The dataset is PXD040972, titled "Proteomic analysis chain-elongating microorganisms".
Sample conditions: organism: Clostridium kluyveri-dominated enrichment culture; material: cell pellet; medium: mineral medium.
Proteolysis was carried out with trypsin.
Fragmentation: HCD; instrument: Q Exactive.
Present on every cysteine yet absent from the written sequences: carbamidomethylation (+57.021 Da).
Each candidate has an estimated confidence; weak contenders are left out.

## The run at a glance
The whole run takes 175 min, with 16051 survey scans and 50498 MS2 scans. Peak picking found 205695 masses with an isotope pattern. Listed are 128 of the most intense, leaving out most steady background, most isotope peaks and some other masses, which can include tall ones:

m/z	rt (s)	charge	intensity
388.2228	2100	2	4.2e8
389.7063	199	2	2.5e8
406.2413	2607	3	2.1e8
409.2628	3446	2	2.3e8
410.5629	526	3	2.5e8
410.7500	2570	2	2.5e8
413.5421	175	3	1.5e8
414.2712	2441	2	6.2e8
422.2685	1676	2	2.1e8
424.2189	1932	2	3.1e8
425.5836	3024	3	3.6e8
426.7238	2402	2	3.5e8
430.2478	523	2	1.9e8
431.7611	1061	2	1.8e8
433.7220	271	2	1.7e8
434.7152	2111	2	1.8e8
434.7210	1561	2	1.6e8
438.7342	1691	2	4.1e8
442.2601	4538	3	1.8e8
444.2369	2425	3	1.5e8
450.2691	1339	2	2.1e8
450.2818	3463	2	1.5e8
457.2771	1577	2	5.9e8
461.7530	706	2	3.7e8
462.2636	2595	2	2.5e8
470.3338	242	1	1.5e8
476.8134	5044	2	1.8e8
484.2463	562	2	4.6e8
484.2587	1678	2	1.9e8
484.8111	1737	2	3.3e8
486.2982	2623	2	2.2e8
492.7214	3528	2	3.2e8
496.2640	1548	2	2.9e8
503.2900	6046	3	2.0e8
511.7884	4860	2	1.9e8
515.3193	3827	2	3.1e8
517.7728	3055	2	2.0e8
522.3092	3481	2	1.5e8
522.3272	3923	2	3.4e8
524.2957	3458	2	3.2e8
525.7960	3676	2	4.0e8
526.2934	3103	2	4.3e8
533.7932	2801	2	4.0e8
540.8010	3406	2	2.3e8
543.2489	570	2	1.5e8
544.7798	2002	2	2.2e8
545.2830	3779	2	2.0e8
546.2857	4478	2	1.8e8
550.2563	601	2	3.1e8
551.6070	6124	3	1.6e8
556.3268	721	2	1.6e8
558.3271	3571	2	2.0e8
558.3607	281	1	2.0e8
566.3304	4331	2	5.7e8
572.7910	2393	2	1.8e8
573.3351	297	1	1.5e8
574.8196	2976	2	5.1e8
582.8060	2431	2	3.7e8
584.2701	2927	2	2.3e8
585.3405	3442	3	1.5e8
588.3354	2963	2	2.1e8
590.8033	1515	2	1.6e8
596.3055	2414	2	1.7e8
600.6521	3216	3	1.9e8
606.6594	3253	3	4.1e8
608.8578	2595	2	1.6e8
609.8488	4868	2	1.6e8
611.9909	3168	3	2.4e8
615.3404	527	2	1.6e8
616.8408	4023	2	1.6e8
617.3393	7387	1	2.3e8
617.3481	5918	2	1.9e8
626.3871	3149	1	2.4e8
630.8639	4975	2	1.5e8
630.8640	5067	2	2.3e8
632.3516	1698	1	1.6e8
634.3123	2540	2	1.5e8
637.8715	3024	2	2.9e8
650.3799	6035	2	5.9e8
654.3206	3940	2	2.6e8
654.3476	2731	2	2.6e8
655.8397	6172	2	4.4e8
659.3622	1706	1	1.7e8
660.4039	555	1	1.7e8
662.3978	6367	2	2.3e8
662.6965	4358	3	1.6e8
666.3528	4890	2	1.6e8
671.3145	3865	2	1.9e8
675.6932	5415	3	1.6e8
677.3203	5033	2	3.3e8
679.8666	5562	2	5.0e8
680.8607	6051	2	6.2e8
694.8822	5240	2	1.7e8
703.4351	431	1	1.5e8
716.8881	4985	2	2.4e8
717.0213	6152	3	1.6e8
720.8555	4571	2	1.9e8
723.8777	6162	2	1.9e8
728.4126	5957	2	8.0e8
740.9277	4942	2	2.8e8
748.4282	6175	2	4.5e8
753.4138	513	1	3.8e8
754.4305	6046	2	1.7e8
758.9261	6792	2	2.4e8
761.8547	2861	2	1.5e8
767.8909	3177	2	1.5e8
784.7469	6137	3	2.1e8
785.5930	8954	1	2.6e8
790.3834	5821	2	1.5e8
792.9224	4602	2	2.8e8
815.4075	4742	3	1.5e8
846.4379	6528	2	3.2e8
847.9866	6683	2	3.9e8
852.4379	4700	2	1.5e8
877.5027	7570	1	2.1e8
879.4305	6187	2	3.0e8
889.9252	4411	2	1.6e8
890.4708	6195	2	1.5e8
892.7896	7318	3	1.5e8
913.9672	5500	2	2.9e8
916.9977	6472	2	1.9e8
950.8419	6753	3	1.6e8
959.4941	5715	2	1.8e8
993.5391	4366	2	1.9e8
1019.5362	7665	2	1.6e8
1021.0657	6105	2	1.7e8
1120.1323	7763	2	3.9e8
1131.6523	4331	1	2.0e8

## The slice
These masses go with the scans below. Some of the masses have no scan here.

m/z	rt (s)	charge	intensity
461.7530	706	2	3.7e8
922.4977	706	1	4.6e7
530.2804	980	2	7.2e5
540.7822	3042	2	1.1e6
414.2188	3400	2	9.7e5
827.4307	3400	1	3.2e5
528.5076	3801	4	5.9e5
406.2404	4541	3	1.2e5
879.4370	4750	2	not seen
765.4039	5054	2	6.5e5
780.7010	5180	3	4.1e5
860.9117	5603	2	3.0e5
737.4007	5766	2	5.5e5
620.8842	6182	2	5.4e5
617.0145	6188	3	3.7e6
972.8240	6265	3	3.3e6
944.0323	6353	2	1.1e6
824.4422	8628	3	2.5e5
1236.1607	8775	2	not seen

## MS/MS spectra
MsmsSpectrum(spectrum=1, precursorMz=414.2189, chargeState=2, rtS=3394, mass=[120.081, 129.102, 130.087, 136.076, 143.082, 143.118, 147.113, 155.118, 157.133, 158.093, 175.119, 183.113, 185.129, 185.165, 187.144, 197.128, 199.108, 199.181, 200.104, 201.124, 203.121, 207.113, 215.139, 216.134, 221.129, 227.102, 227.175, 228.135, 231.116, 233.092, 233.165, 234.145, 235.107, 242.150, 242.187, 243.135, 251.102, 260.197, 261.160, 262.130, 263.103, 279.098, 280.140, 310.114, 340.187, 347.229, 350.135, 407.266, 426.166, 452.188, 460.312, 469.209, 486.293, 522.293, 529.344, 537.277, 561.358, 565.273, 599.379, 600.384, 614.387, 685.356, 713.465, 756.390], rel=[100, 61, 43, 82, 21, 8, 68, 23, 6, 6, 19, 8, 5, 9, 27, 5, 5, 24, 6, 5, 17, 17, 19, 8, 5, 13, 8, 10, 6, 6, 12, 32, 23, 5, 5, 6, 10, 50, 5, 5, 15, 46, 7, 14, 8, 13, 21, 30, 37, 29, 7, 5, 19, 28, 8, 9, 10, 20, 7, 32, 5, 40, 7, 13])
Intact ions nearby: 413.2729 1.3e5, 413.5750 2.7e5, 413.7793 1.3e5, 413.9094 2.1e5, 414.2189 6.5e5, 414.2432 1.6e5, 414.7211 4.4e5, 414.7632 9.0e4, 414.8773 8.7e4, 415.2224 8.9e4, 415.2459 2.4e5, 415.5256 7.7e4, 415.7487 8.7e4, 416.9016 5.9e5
Top hit: AAYDFLK (highly likely, 95%)
What each peak is:
- 120.081: F immonium
- 129.102: y1-H2O+
- 130.087: y1-NH3+
- 136.076: Y immonium
- 143.082: b2+
- 147.113: y1+
- 242.187: y2-H2O+
- 260.197: y2+
- 350.135: internal AYD
- 407.266: y3+
- 426.166: internal YDF
- 522.293: y4+
- 685.356: y5+
- 756.390: y6+

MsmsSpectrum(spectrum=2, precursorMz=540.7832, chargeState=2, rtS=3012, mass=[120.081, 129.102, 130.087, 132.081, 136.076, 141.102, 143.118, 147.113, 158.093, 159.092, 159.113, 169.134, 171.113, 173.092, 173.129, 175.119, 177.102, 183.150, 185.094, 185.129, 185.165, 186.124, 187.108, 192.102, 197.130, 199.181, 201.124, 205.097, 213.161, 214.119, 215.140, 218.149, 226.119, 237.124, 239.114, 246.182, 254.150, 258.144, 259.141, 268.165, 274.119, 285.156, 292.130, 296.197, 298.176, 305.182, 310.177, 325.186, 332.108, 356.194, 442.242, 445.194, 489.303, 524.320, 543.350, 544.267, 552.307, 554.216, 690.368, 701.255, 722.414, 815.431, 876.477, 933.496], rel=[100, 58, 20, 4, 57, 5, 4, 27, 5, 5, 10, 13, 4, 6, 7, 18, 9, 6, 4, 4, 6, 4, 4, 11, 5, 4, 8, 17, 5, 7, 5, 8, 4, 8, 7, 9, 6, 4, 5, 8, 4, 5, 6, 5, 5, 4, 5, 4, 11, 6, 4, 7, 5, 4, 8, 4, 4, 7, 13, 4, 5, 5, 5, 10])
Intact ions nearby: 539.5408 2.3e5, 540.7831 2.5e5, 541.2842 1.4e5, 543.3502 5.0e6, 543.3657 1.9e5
Top hit: FGSVSEDIVK (almost certain, 99%)
What each peak is:
- 120.081: F immonium
- 129.102: y1-H2O+
- 130.087: y1-NH3+
- 147.113: y1+
- 177.102: a2+
- 205.097: b2+
- 246.182: y2+
- 274.119: b3-H2O+
- 292.130: b3+
- 332.108: internal SED
- 445.194: internal SEDI
- 690.368: y6+
- 876.477: y8+
- 933.496: y9+

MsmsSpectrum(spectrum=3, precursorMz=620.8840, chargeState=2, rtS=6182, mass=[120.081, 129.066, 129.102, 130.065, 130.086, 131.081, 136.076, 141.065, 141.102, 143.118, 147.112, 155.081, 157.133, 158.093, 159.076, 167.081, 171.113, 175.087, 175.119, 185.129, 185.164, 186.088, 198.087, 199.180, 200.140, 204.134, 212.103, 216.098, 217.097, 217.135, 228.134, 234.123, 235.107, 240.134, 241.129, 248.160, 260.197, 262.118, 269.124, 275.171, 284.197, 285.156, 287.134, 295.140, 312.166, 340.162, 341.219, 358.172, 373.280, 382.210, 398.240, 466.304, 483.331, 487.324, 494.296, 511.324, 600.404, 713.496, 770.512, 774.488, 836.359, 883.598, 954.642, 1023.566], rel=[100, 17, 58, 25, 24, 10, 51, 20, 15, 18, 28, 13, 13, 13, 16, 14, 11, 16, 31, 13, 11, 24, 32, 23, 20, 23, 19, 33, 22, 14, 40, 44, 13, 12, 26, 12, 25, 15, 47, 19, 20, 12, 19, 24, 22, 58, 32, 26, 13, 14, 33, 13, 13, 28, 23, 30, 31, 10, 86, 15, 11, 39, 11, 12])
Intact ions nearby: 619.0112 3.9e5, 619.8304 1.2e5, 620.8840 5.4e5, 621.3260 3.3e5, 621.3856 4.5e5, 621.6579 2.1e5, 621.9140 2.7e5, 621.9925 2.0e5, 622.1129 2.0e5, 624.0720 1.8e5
Top hit: AGGTAIGIINLLK (almost certain, 99%)
What each peak is:
- 129.066: b2+
- 129.102: y1-H2O+
- 130.086: y1-NH3+
- 147.112: y1+
- 158.093: a3+
- 186.088: b3+
- 198.087: internal GGT-H2O
- 216.098: internal GGT
- 260.197: y2+
- 269.124: b4-H2O+
- 284.197: internal IGI
- 287.134: b4+
- 340.162: b5-H2O+
- 341.219: internal IIN
- 358.172: b5+
- 373.280: y3+
- 398.240: internal GIIN
- 487.324: y4+
- 600.404: y5+
- 713.496: y6+
- 770.512: y7+
- 883.598: y8+
- 954.642: y9+

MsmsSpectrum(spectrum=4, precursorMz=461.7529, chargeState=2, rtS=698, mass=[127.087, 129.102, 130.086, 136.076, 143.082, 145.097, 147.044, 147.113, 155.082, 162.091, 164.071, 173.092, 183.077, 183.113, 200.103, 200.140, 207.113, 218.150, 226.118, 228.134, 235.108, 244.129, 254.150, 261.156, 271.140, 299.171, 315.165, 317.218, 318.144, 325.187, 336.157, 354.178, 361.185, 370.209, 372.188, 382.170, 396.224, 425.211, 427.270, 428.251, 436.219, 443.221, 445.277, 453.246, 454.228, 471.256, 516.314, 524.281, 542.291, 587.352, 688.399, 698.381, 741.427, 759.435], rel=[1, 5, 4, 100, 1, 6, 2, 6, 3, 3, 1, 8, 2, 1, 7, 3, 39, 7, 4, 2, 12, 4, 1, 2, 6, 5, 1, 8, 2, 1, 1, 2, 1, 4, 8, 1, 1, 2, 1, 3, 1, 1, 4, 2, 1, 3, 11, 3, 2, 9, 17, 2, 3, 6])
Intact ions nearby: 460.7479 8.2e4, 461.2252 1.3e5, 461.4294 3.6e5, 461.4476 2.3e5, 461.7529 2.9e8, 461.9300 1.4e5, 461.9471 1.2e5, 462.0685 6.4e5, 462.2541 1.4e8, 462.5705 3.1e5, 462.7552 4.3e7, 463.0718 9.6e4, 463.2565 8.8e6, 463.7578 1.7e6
Top hit: YATAAQVAK (almost certain, 99%)
What each peak is:
- 129.102: y1-H2O+
- 130.086: y1-NH3+
- 136.076: Y immonium
- 143.082: internal AA
- 145.097: internal AT-CO
- 147.113: y1+
- 155.082: internal AT-H2O
- 173.092: internal AT
- 200.103: internal AQ
- 200.140: y2-H2O+
- 207.113: a2+
- 218.150: y2+
- 226.118: internal ATA-H2O
- 228.134: internal QV
- 235.108: b2+
- 244.129: internal ATA
- 271.140: internal AAQ
- 299.171: internal AQV
- 315.165: internal ATAA
- 317.218: y3+
- 318.144: b3-H2O+
- 336.157: b3+
- 370.209: internal AAQV
- 372.188: internal TAAQ
- 428.251: y4-NH3+
- 445.277: y4+
- 516.314: y5+
- 587.352: y6+
- 688.399: y7+
- 741.427: y8-H2O+
- 759.435: y8+

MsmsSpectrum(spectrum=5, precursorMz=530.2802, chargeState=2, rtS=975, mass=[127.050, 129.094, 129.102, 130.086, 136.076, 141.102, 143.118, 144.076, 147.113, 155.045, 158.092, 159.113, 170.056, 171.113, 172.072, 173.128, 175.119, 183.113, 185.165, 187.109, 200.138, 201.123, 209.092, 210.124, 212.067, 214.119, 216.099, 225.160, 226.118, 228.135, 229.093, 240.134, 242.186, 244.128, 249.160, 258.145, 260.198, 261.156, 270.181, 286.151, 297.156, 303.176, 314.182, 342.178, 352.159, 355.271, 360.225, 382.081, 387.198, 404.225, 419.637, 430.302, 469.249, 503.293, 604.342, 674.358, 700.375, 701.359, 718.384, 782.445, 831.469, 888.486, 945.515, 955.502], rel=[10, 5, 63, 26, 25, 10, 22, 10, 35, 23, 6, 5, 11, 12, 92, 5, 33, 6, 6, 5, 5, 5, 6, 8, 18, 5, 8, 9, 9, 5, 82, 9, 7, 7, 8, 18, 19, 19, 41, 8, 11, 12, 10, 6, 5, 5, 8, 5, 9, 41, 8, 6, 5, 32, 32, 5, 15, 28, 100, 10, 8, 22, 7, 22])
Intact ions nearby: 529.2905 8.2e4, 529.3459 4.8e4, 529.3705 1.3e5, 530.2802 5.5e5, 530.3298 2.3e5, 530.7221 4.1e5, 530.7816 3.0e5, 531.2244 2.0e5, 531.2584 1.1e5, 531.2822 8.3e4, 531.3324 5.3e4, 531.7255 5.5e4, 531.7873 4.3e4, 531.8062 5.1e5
Top hit: NGGINTVTQR (almost certain, 99%)
What each peak is:
- 143.118: internal GI-CO
- 144.076: a2+
- 155.045: b2-NH3+
- 158.092: y1-NH3+
- 171.113: internal GI
- 172.072: b2+
- 173.128: internal TV-CO
- 175.119: y1+
- 183.113: internal TV-H2O
- 200.138: internal IN-CO
- 201.123: internal TV
- 212.067: b3-NH3+
- 216.099: internal NT
- 228.135: internal IN
- 229.093: b3+
- 286.151: y2-NH3+
- 303.176: y2+
- 314.182: a4+
- 342.178: b4+
- 387.198: y3-NH3+
- 404.225: y3+
- 503.293: y4+
- 604.342: y5+
- 700.375: y6-H2O+
- 701.359: y6-NH3+
- 718.384: y6+
- 831.469: y7+
- 888.486: y8+
- 945.515: y9+

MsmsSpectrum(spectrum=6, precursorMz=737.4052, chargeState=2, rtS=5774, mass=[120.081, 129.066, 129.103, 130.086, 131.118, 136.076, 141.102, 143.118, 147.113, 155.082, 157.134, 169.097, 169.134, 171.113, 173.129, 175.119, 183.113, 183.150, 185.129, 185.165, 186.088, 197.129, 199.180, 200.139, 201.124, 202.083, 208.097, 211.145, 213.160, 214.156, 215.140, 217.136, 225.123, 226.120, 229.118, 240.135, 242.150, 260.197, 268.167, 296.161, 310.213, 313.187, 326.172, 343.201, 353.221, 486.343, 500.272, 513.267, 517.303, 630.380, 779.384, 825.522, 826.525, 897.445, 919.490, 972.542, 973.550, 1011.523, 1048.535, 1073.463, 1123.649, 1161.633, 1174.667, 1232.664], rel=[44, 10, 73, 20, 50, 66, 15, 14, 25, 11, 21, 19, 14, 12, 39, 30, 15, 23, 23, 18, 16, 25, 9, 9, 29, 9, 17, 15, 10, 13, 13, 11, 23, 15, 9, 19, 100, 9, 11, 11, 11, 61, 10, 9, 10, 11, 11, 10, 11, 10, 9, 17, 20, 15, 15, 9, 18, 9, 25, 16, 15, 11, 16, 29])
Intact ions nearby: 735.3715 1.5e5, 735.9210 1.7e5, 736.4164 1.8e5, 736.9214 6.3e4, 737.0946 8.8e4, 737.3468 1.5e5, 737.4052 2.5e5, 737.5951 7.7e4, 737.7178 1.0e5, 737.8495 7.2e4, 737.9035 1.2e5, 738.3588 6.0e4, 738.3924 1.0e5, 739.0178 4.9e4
Top hit: LQAIESAMLQIEK (almost certain, 98%)
What each peak is:
- 129.103: y1-H2O+
- 130.086: y1-NH3+
- 147.113: y1+
- 214.156: a2+
- 225.123: b2-NH3+
- 242.150: b2+
- 296.161: b3-NH3+
- 313.187: b3+
- 500.272: y4-NH3+
- 517.303: y4+
- 630.380: y5+
- 919.490: y8+
- 1048.535: y9+
- 1161.633: y10+
- 1232.664: y11+

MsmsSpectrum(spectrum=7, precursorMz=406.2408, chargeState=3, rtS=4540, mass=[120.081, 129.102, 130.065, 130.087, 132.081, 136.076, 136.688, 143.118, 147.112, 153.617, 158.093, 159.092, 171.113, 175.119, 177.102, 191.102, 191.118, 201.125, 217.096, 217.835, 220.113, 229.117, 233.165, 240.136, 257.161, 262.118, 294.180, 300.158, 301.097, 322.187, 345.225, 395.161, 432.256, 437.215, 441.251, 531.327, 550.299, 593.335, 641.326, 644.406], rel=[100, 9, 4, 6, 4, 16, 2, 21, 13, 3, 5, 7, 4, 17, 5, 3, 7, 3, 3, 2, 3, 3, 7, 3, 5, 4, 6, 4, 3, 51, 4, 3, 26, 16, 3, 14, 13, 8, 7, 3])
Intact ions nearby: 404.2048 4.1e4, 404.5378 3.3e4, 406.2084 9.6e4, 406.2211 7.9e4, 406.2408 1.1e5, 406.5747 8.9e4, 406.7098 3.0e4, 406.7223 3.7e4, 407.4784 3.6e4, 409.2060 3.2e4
Top hit: unidentified

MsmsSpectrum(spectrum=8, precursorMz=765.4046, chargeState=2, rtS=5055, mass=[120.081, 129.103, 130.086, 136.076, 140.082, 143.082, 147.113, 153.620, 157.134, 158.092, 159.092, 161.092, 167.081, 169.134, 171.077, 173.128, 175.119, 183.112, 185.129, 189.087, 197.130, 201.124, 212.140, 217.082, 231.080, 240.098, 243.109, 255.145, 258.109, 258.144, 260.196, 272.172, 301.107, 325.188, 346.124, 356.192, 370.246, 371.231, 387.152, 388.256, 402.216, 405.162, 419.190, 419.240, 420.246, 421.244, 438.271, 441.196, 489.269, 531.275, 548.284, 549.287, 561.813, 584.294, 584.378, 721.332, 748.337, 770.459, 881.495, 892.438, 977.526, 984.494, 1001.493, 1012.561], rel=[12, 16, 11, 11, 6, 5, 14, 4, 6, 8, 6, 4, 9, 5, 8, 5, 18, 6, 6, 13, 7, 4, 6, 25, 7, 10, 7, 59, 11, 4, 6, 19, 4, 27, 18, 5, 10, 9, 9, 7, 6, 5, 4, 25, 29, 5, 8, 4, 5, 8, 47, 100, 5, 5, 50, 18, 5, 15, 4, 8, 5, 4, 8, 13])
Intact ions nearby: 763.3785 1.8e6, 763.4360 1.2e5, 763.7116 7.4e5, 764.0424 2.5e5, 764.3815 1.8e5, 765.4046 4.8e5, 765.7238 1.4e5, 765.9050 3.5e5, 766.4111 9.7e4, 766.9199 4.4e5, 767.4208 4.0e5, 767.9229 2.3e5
Top hit: STSELNQWPVQLK (almost certain, 99%)
What each peak is:
- 129.103: y1-H2O+
- 130.086: y1-NH3+
- 147.113: y1+
- 159.092: W immonium
- 161.092: a2+
- 171.077: b2-H2O+
- 189.087: b2+
- 258.109: b3-H2O+
- 260.196: y2+
- 325.188: internal PVQ
- 356.192: internal LNQ
- 370.246: y3-H2O+
- 371.231: y3-NH3+
- 387.152: b4-H2O+
- 388.256: y3+
- 405.162: b4+
- 438.271: internal PVQL
- 584.378: y5+
- 770.459: y6+
- 881.495: y7-NH3+
- 1012.561: y8+

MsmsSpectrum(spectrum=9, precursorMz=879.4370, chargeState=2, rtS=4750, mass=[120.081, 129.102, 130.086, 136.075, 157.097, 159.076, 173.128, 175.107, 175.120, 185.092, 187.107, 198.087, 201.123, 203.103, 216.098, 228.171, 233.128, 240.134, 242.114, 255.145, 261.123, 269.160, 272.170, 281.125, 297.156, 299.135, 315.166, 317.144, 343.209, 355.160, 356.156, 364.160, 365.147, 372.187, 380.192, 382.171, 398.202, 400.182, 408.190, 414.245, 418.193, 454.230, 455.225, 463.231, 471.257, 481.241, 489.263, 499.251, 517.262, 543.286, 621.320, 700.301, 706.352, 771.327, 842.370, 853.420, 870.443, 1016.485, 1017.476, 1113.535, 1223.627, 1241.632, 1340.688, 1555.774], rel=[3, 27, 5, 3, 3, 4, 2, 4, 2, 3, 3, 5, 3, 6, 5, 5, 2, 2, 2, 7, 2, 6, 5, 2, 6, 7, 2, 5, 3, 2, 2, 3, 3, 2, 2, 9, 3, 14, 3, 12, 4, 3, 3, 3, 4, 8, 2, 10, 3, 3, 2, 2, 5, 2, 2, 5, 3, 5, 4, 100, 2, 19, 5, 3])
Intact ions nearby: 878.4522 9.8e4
Top hit: TTGGTVKPYFYEAAPR (highly likely, 90%)
What each peak is:
- 120.081: F immonium
- 136.075: Y immonium
- 159.076: internal TG
- 173.128: internal TV-CO
- 175.107: a2+
- 175.120: y1+
- 185.092: b2-H2O+
- 198.087: internal TGG-H2O
- 201.123: internal TV
- 203.103: b2+
- 216.098: internal TGG
- 228.171: internal VK
- 233.128: internal PY-CO
- 240.134: internal AAP
- 242.114: b3-H2O+
- 255.145: y2-NH3+
- 261.123: internal PY
- 272.170: y2+
- 299.135: b4-H2O+
- 315.166: internal GGTV
- 317.144: b4+
- 343.209: y3+
- 400.182: b5-H2O+
- 408.190: internal PYF
- 414.245: y4+
- 418.193: b5+
- 499.251: b6-H2O+
- 517.262: b6+
- 543.286: y5+
- 621.320: y10++
- 700.301: internal PYFYE
- 706.352: y6+
- 853.420: y7+
- 870.443: p-H2O++
- 1016.485: y8+
- 1113.535: y9+
- 1223.627: y10-H2O+
- 1241.632: y10+
- 1340.688: y11+

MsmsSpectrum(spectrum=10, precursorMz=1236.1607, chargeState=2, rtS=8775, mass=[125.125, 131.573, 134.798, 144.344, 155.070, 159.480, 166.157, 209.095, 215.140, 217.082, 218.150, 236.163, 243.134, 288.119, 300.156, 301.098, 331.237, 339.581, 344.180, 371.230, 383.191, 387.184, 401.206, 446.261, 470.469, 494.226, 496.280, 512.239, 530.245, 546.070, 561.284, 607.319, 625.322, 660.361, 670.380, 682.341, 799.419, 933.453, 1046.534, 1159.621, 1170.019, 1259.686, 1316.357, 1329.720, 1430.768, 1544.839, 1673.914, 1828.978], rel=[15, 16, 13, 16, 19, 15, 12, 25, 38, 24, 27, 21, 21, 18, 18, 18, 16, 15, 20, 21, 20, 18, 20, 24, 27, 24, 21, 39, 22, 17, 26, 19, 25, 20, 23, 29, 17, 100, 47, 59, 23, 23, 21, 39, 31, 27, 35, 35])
Top hit: ELADTLGVELTAVLLGSEVDDLAK (almost certain, 99%)
What each peak is:
- 215.140: a2+
- 217.082: internal DT
- 218.150: y2+
- 243.134: b2+
- 288.119: internal ADT
- 300.156: internal LAD
- 331.237: y3+
- 344.180: internal ELT
- 371.230: internal TLGV
- 387.184: internal DTLG
- 401.206: internal LADT
- 446.261: y4+
- 512.239: b5-H2O+
- 530.245: b5+
- 561.284: y5+
- 625.322: b6-H2O+
- 660.361: y6+
- 682.341: b7-H2O+
- 799.419: b8+
- 933.453: y9+
- 1046.534: y10+
- 1159.621: y11+
- 1329.720: y13+
- 1430.768: y14+
- 1828.978: y18+

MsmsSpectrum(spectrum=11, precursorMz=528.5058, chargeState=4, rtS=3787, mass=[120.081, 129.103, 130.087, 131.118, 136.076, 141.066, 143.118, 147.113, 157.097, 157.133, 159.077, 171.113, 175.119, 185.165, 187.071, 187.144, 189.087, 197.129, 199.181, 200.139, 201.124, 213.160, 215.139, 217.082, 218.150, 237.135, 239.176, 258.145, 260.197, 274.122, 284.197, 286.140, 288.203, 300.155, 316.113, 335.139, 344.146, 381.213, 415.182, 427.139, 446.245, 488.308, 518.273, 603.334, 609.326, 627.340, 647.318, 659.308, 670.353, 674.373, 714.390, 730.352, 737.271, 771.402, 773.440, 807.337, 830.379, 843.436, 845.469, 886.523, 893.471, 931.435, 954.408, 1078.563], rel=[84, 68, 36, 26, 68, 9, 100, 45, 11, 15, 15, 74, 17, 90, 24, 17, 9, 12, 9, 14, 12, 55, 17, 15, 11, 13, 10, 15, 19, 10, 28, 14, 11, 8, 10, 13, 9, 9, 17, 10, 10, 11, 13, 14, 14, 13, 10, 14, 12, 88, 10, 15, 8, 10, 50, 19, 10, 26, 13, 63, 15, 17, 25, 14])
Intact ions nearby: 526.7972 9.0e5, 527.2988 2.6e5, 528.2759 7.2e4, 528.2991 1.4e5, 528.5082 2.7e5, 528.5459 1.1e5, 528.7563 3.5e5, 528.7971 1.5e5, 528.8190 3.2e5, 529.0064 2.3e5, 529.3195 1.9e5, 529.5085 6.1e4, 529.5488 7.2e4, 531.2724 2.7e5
Top hit: LCVRPTSETLFCEHYAK (almost certain, 99%)
What each peak is:
- 120.081: F immonium
- 129.103: y1-H2O+
- 130.087: y1-NH3+
- 136.076: Y immonium
- 147.113: y1+
- 200.139: y2-H2O+
- 201.124: y2-NH3+
- 218.150: y2+
- 274.122: b2+
- 286.140: internal PTS
- 381.213: y3+
- 415.182: internal PTSE
- 427.139: internal CEH
- 518.273: y4+
- 647.318: y5+
- 807.337: y6+
- 954.408: y7+

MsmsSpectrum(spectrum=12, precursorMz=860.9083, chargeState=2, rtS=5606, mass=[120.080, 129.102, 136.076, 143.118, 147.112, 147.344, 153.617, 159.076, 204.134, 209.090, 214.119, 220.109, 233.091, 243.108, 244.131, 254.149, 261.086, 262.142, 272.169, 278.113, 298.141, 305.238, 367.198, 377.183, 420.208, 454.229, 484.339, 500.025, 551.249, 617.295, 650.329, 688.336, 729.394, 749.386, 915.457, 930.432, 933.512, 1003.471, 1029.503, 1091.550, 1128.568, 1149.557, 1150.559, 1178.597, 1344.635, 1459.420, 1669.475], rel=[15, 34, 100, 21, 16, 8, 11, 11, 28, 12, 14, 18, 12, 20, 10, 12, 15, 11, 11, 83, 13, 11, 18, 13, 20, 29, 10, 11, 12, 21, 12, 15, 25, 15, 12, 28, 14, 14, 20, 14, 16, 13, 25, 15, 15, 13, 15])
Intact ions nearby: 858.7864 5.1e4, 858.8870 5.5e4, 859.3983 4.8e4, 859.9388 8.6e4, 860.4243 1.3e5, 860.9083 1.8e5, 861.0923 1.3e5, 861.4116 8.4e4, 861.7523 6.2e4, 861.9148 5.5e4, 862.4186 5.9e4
Top hit: YNVSEVVNQAYSYGK (almost certain, 99%)
What each peak is:
- 129.102: y1-H2O+
- 136.076: Y immonium
- 147.112: y1+
- 204.134: y2+
- 214.119: internal NV
- 243.108: internal NQ
- 261.086: b2-NH3+
- 278.113: b2+
- 367.198: y3+
- 377.183: b3+
- 454.229: y4+
- 617.295: y5+
- 688.336: y6+
- 930.432: y8+
- 1029.503: y9+
- 1128.568: y10+
- 1344.635: y12+

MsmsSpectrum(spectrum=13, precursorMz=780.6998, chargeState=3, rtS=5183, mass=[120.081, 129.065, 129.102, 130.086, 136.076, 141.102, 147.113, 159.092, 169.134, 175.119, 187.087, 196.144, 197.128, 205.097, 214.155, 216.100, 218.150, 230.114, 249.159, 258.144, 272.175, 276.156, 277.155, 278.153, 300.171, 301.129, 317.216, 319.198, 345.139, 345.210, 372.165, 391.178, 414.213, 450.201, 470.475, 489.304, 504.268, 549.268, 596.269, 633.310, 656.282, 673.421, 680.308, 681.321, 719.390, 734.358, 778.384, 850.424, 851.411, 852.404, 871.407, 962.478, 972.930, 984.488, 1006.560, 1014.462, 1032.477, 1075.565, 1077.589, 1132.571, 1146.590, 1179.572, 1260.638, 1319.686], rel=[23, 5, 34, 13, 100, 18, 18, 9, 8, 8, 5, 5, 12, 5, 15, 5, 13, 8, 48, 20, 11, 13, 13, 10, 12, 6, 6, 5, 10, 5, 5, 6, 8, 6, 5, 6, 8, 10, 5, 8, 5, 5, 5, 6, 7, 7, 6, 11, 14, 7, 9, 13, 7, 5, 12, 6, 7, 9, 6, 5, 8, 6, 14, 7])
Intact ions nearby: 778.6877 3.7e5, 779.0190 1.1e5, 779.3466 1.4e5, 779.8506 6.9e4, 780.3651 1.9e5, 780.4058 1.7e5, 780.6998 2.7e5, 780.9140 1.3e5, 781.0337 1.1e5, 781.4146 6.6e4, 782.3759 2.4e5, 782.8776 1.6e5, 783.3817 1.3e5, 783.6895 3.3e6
Top hit: LYTQDFSSEHFIHTELDEK selected as M+1 (almost certain, 99%)
What each peak is:
- 120.081: F immonium
- 129.102: y1-H2O+
- 130.086: y1-NH3+
- 136.076: Y immonium
- 147.113: y1+
- 187.087: y3-H2O++
- 230.114: internal TQ
- 249.159: a2+
- 258.144: y2-H2O+
- 276.156: y2+
- 277.155: b2+
- 345.139: internal TQD
- 391.178: y3+
- 504.268: y4+
- 633.310: y5+
- 734.358: y6+
- 871.407: y7+
- 972.930: y16-NH3++
- 984.488: y8+
- 1032.477: b17++

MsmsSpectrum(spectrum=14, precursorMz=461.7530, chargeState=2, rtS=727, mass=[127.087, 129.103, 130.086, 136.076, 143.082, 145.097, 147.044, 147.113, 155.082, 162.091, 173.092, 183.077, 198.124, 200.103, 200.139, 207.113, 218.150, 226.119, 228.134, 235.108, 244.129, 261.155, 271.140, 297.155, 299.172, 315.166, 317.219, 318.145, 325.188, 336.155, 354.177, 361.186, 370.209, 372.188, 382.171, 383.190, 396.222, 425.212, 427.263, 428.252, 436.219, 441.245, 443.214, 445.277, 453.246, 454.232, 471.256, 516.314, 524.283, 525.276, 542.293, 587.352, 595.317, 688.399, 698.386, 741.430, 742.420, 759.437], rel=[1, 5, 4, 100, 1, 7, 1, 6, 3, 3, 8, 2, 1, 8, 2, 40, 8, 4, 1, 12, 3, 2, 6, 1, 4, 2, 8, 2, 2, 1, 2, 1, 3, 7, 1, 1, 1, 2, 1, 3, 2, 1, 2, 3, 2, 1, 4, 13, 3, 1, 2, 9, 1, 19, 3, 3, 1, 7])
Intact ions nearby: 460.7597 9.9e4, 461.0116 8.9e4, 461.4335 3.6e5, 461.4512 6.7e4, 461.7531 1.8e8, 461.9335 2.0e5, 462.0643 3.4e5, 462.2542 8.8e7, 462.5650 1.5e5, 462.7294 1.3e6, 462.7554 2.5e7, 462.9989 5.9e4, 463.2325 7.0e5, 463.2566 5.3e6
Same precursor as scan 4 and at about the same time. The peaks in common include that scan's y1+, y2+, y3+, y4+, y5+, y6+, y7+ and y8+.
Top hit: YATAAQVAK (almost certain, 99%)
What each peak is:
- 129.103: y1-H2O+
- 130.086: y1-NH3+
- 136.076: Y immonium
- 143.082: internal AA
- 145.097: internal AT-CO
- 147.113: y1+
- 155.082: internal AT-H2O
- 173.092: internal AT
- 200.103: internal AQ
- 200.139: y2-H2O+
- 207.113: a2+
- 218.150: y2+
- 226.119: internal ATA-H2O
- 228.134: internal QV
- 235.108: b2+
- 244.129: internal ATA
- 271.140: internal AAQ
- 299.172: internal AQV
- 315.166: internal ATAA
- 317.219: y3+
- 318.145: b3-H2O+
- 336.155: b3+
- 370.209: internal AAQV
- 372.188: internal TAAQ
- 427.263: y4-H2O+
- 428.252: y4-NH3+
- 445.277: y4+
- 516.314: y5+
- 587.352: y6+
- 688.399: y7+
- 741.430: y8-H2O+
- 759.437: y8+

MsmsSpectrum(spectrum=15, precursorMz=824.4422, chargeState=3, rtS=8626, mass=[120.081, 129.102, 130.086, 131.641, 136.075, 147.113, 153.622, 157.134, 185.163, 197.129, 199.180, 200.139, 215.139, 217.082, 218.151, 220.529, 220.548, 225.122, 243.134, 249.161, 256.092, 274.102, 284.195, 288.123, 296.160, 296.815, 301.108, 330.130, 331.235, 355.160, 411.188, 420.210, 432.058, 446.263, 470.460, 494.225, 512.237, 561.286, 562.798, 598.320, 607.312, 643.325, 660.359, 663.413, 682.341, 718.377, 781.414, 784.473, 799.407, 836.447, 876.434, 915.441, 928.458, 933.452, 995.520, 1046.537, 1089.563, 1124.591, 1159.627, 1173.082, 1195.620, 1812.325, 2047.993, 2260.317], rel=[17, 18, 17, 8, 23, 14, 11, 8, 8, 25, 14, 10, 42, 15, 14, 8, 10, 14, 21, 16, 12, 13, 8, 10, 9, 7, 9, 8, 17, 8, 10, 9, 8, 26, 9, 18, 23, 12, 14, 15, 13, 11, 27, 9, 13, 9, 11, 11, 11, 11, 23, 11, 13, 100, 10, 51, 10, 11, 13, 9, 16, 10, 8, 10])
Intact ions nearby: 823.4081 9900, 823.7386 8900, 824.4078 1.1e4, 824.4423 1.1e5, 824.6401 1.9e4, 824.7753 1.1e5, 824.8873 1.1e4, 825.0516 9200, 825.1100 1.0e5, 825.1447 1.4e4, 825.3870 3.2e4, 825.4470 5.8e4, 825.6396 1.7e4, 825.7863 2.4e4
The same neutral mass as scan 10, at another charge, but 2 min earlier. The peaks in common include that scan's y2+, y3+, y4+, y5+, y6+, y9+, y10+ and y11+.
Top hit: ELADTLGVELTAVLLGSEVDDLAK (almost certain, 99%)
What each peak is:
- 129.102: y1-H2O+
- 130.086: y1-NH3+
- 147.113: y1+
- 200.139: y2-H2O+
- 215.139: a2+
- 217.082: internal DT
- 218.151: y2+
- 225.122: b2-H2O+
- 243.134: b2+
- 256.092: internal GSE-H2O
- 274.102: internal GSE
- 284.195: internal AVL
- 296.160: b3-H2O+
- 330.130: internal VDD
- 331.235: y3+
- 411.188: b4-H2O+
- 446.263: y4+
- 512.237: b5-H2O+
- 561.286: y5+
- 643.325: b6+
- 660.359: y6+
- 682.341: b7-H2O+
- 781.414: b8-H2O+
- 799.407: b8+
- 876.434: y8+
- 915.441: y9-H2O+
- 928.458: b9+
- 933.452: y9+
- 1046.537: y10+
- 1124.591: b11-H2O+
- 1159.627: y11+
- 1195.620: b12-H2O+

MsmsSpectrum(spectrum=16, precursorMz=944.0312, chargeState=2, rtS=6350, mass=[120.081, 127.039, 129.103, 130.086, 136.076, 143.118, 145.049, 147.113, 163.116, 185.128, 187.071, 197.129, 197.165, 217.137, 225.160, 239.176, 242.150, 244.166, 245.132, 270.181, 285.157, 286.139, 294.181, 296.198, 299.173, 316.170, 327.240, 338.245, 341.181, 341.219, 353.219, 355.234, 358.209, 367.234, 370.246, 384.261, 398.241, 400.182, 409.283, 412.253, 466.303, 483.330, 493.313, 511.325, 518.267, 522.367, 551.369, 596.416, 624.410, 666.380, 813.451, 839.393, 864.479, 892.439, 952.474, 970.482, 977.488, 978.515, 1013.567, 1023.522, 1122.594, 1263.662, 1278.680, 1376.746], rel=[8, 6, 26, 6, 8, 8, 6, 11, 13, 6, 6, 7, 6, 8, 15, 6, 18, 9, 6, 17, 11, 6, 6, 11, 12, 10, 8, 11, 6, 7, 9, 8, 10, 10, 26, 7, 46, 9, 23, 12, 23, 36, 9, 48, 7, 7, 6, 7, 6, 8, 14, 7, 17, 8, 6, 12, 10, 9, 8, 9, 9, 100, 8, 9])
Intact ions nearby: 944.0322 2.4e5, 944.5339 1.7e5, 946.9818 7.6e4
Top hit: GVIAGLIPSTNPTSTAIFK (almost certain, 99%)
What each peak is:
- 120.081: F immonium
- 129.103: a2+
- 130.086: y1-NH3+
- 147.113: y1+
- 185.128: internal IA
- 242.150: internal IAG
- 270.181: b3+
- 286.139: internal PST
- 294.181: y2+
- 341.219: b4+
- 355.234: internal IAGL
- 370.246: a5+
- 398.241: b5+
- 400.182: internal PSTN
- 483.330: a6+
- 493.313: b6-H2O+
- 511.325: b6+
- 596.416: a7+
- 624.410: b7+
- 666.380: y6+
- 864.479: y8+
- 1263.662: y12+
- 1376.746: y13+

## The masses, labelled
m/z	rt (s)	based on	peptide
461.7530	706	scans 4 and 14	YATAAQVAK
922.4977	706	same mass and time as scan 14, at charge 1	YATAAQVAK
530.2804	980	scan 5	NGGINTVTQR
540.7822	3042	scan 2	FGSVSEDIVK
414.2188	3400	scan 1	AAYDFLK
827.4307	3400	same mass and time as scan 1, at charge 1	AAYDFLK
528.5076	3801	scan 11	LCVRPTSETLFCEHYAK
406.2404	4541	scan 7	not assigned
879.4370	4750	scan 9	TTGGTVKPYFYEAAPR
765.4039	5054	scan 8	STSELNQWPVQLK
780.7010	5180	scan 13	LYTQDFSSEHFIHTELDEK selected as M+1
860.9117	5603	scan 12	YNVSEVVNQAYSYGK
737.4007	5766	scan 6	LQAIESAMLQIEK
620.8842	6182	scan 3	AGGTAIGIINLLK
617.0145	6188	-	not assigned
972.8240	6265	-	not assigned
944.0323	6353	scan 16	GVIAGLIPSTNPTSTAIFK
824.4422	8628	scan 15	ELADTLGVELTAVLLGSEVDDLAK
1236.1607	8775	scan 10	ELADTLGVELTAVLLGSEVDDLAK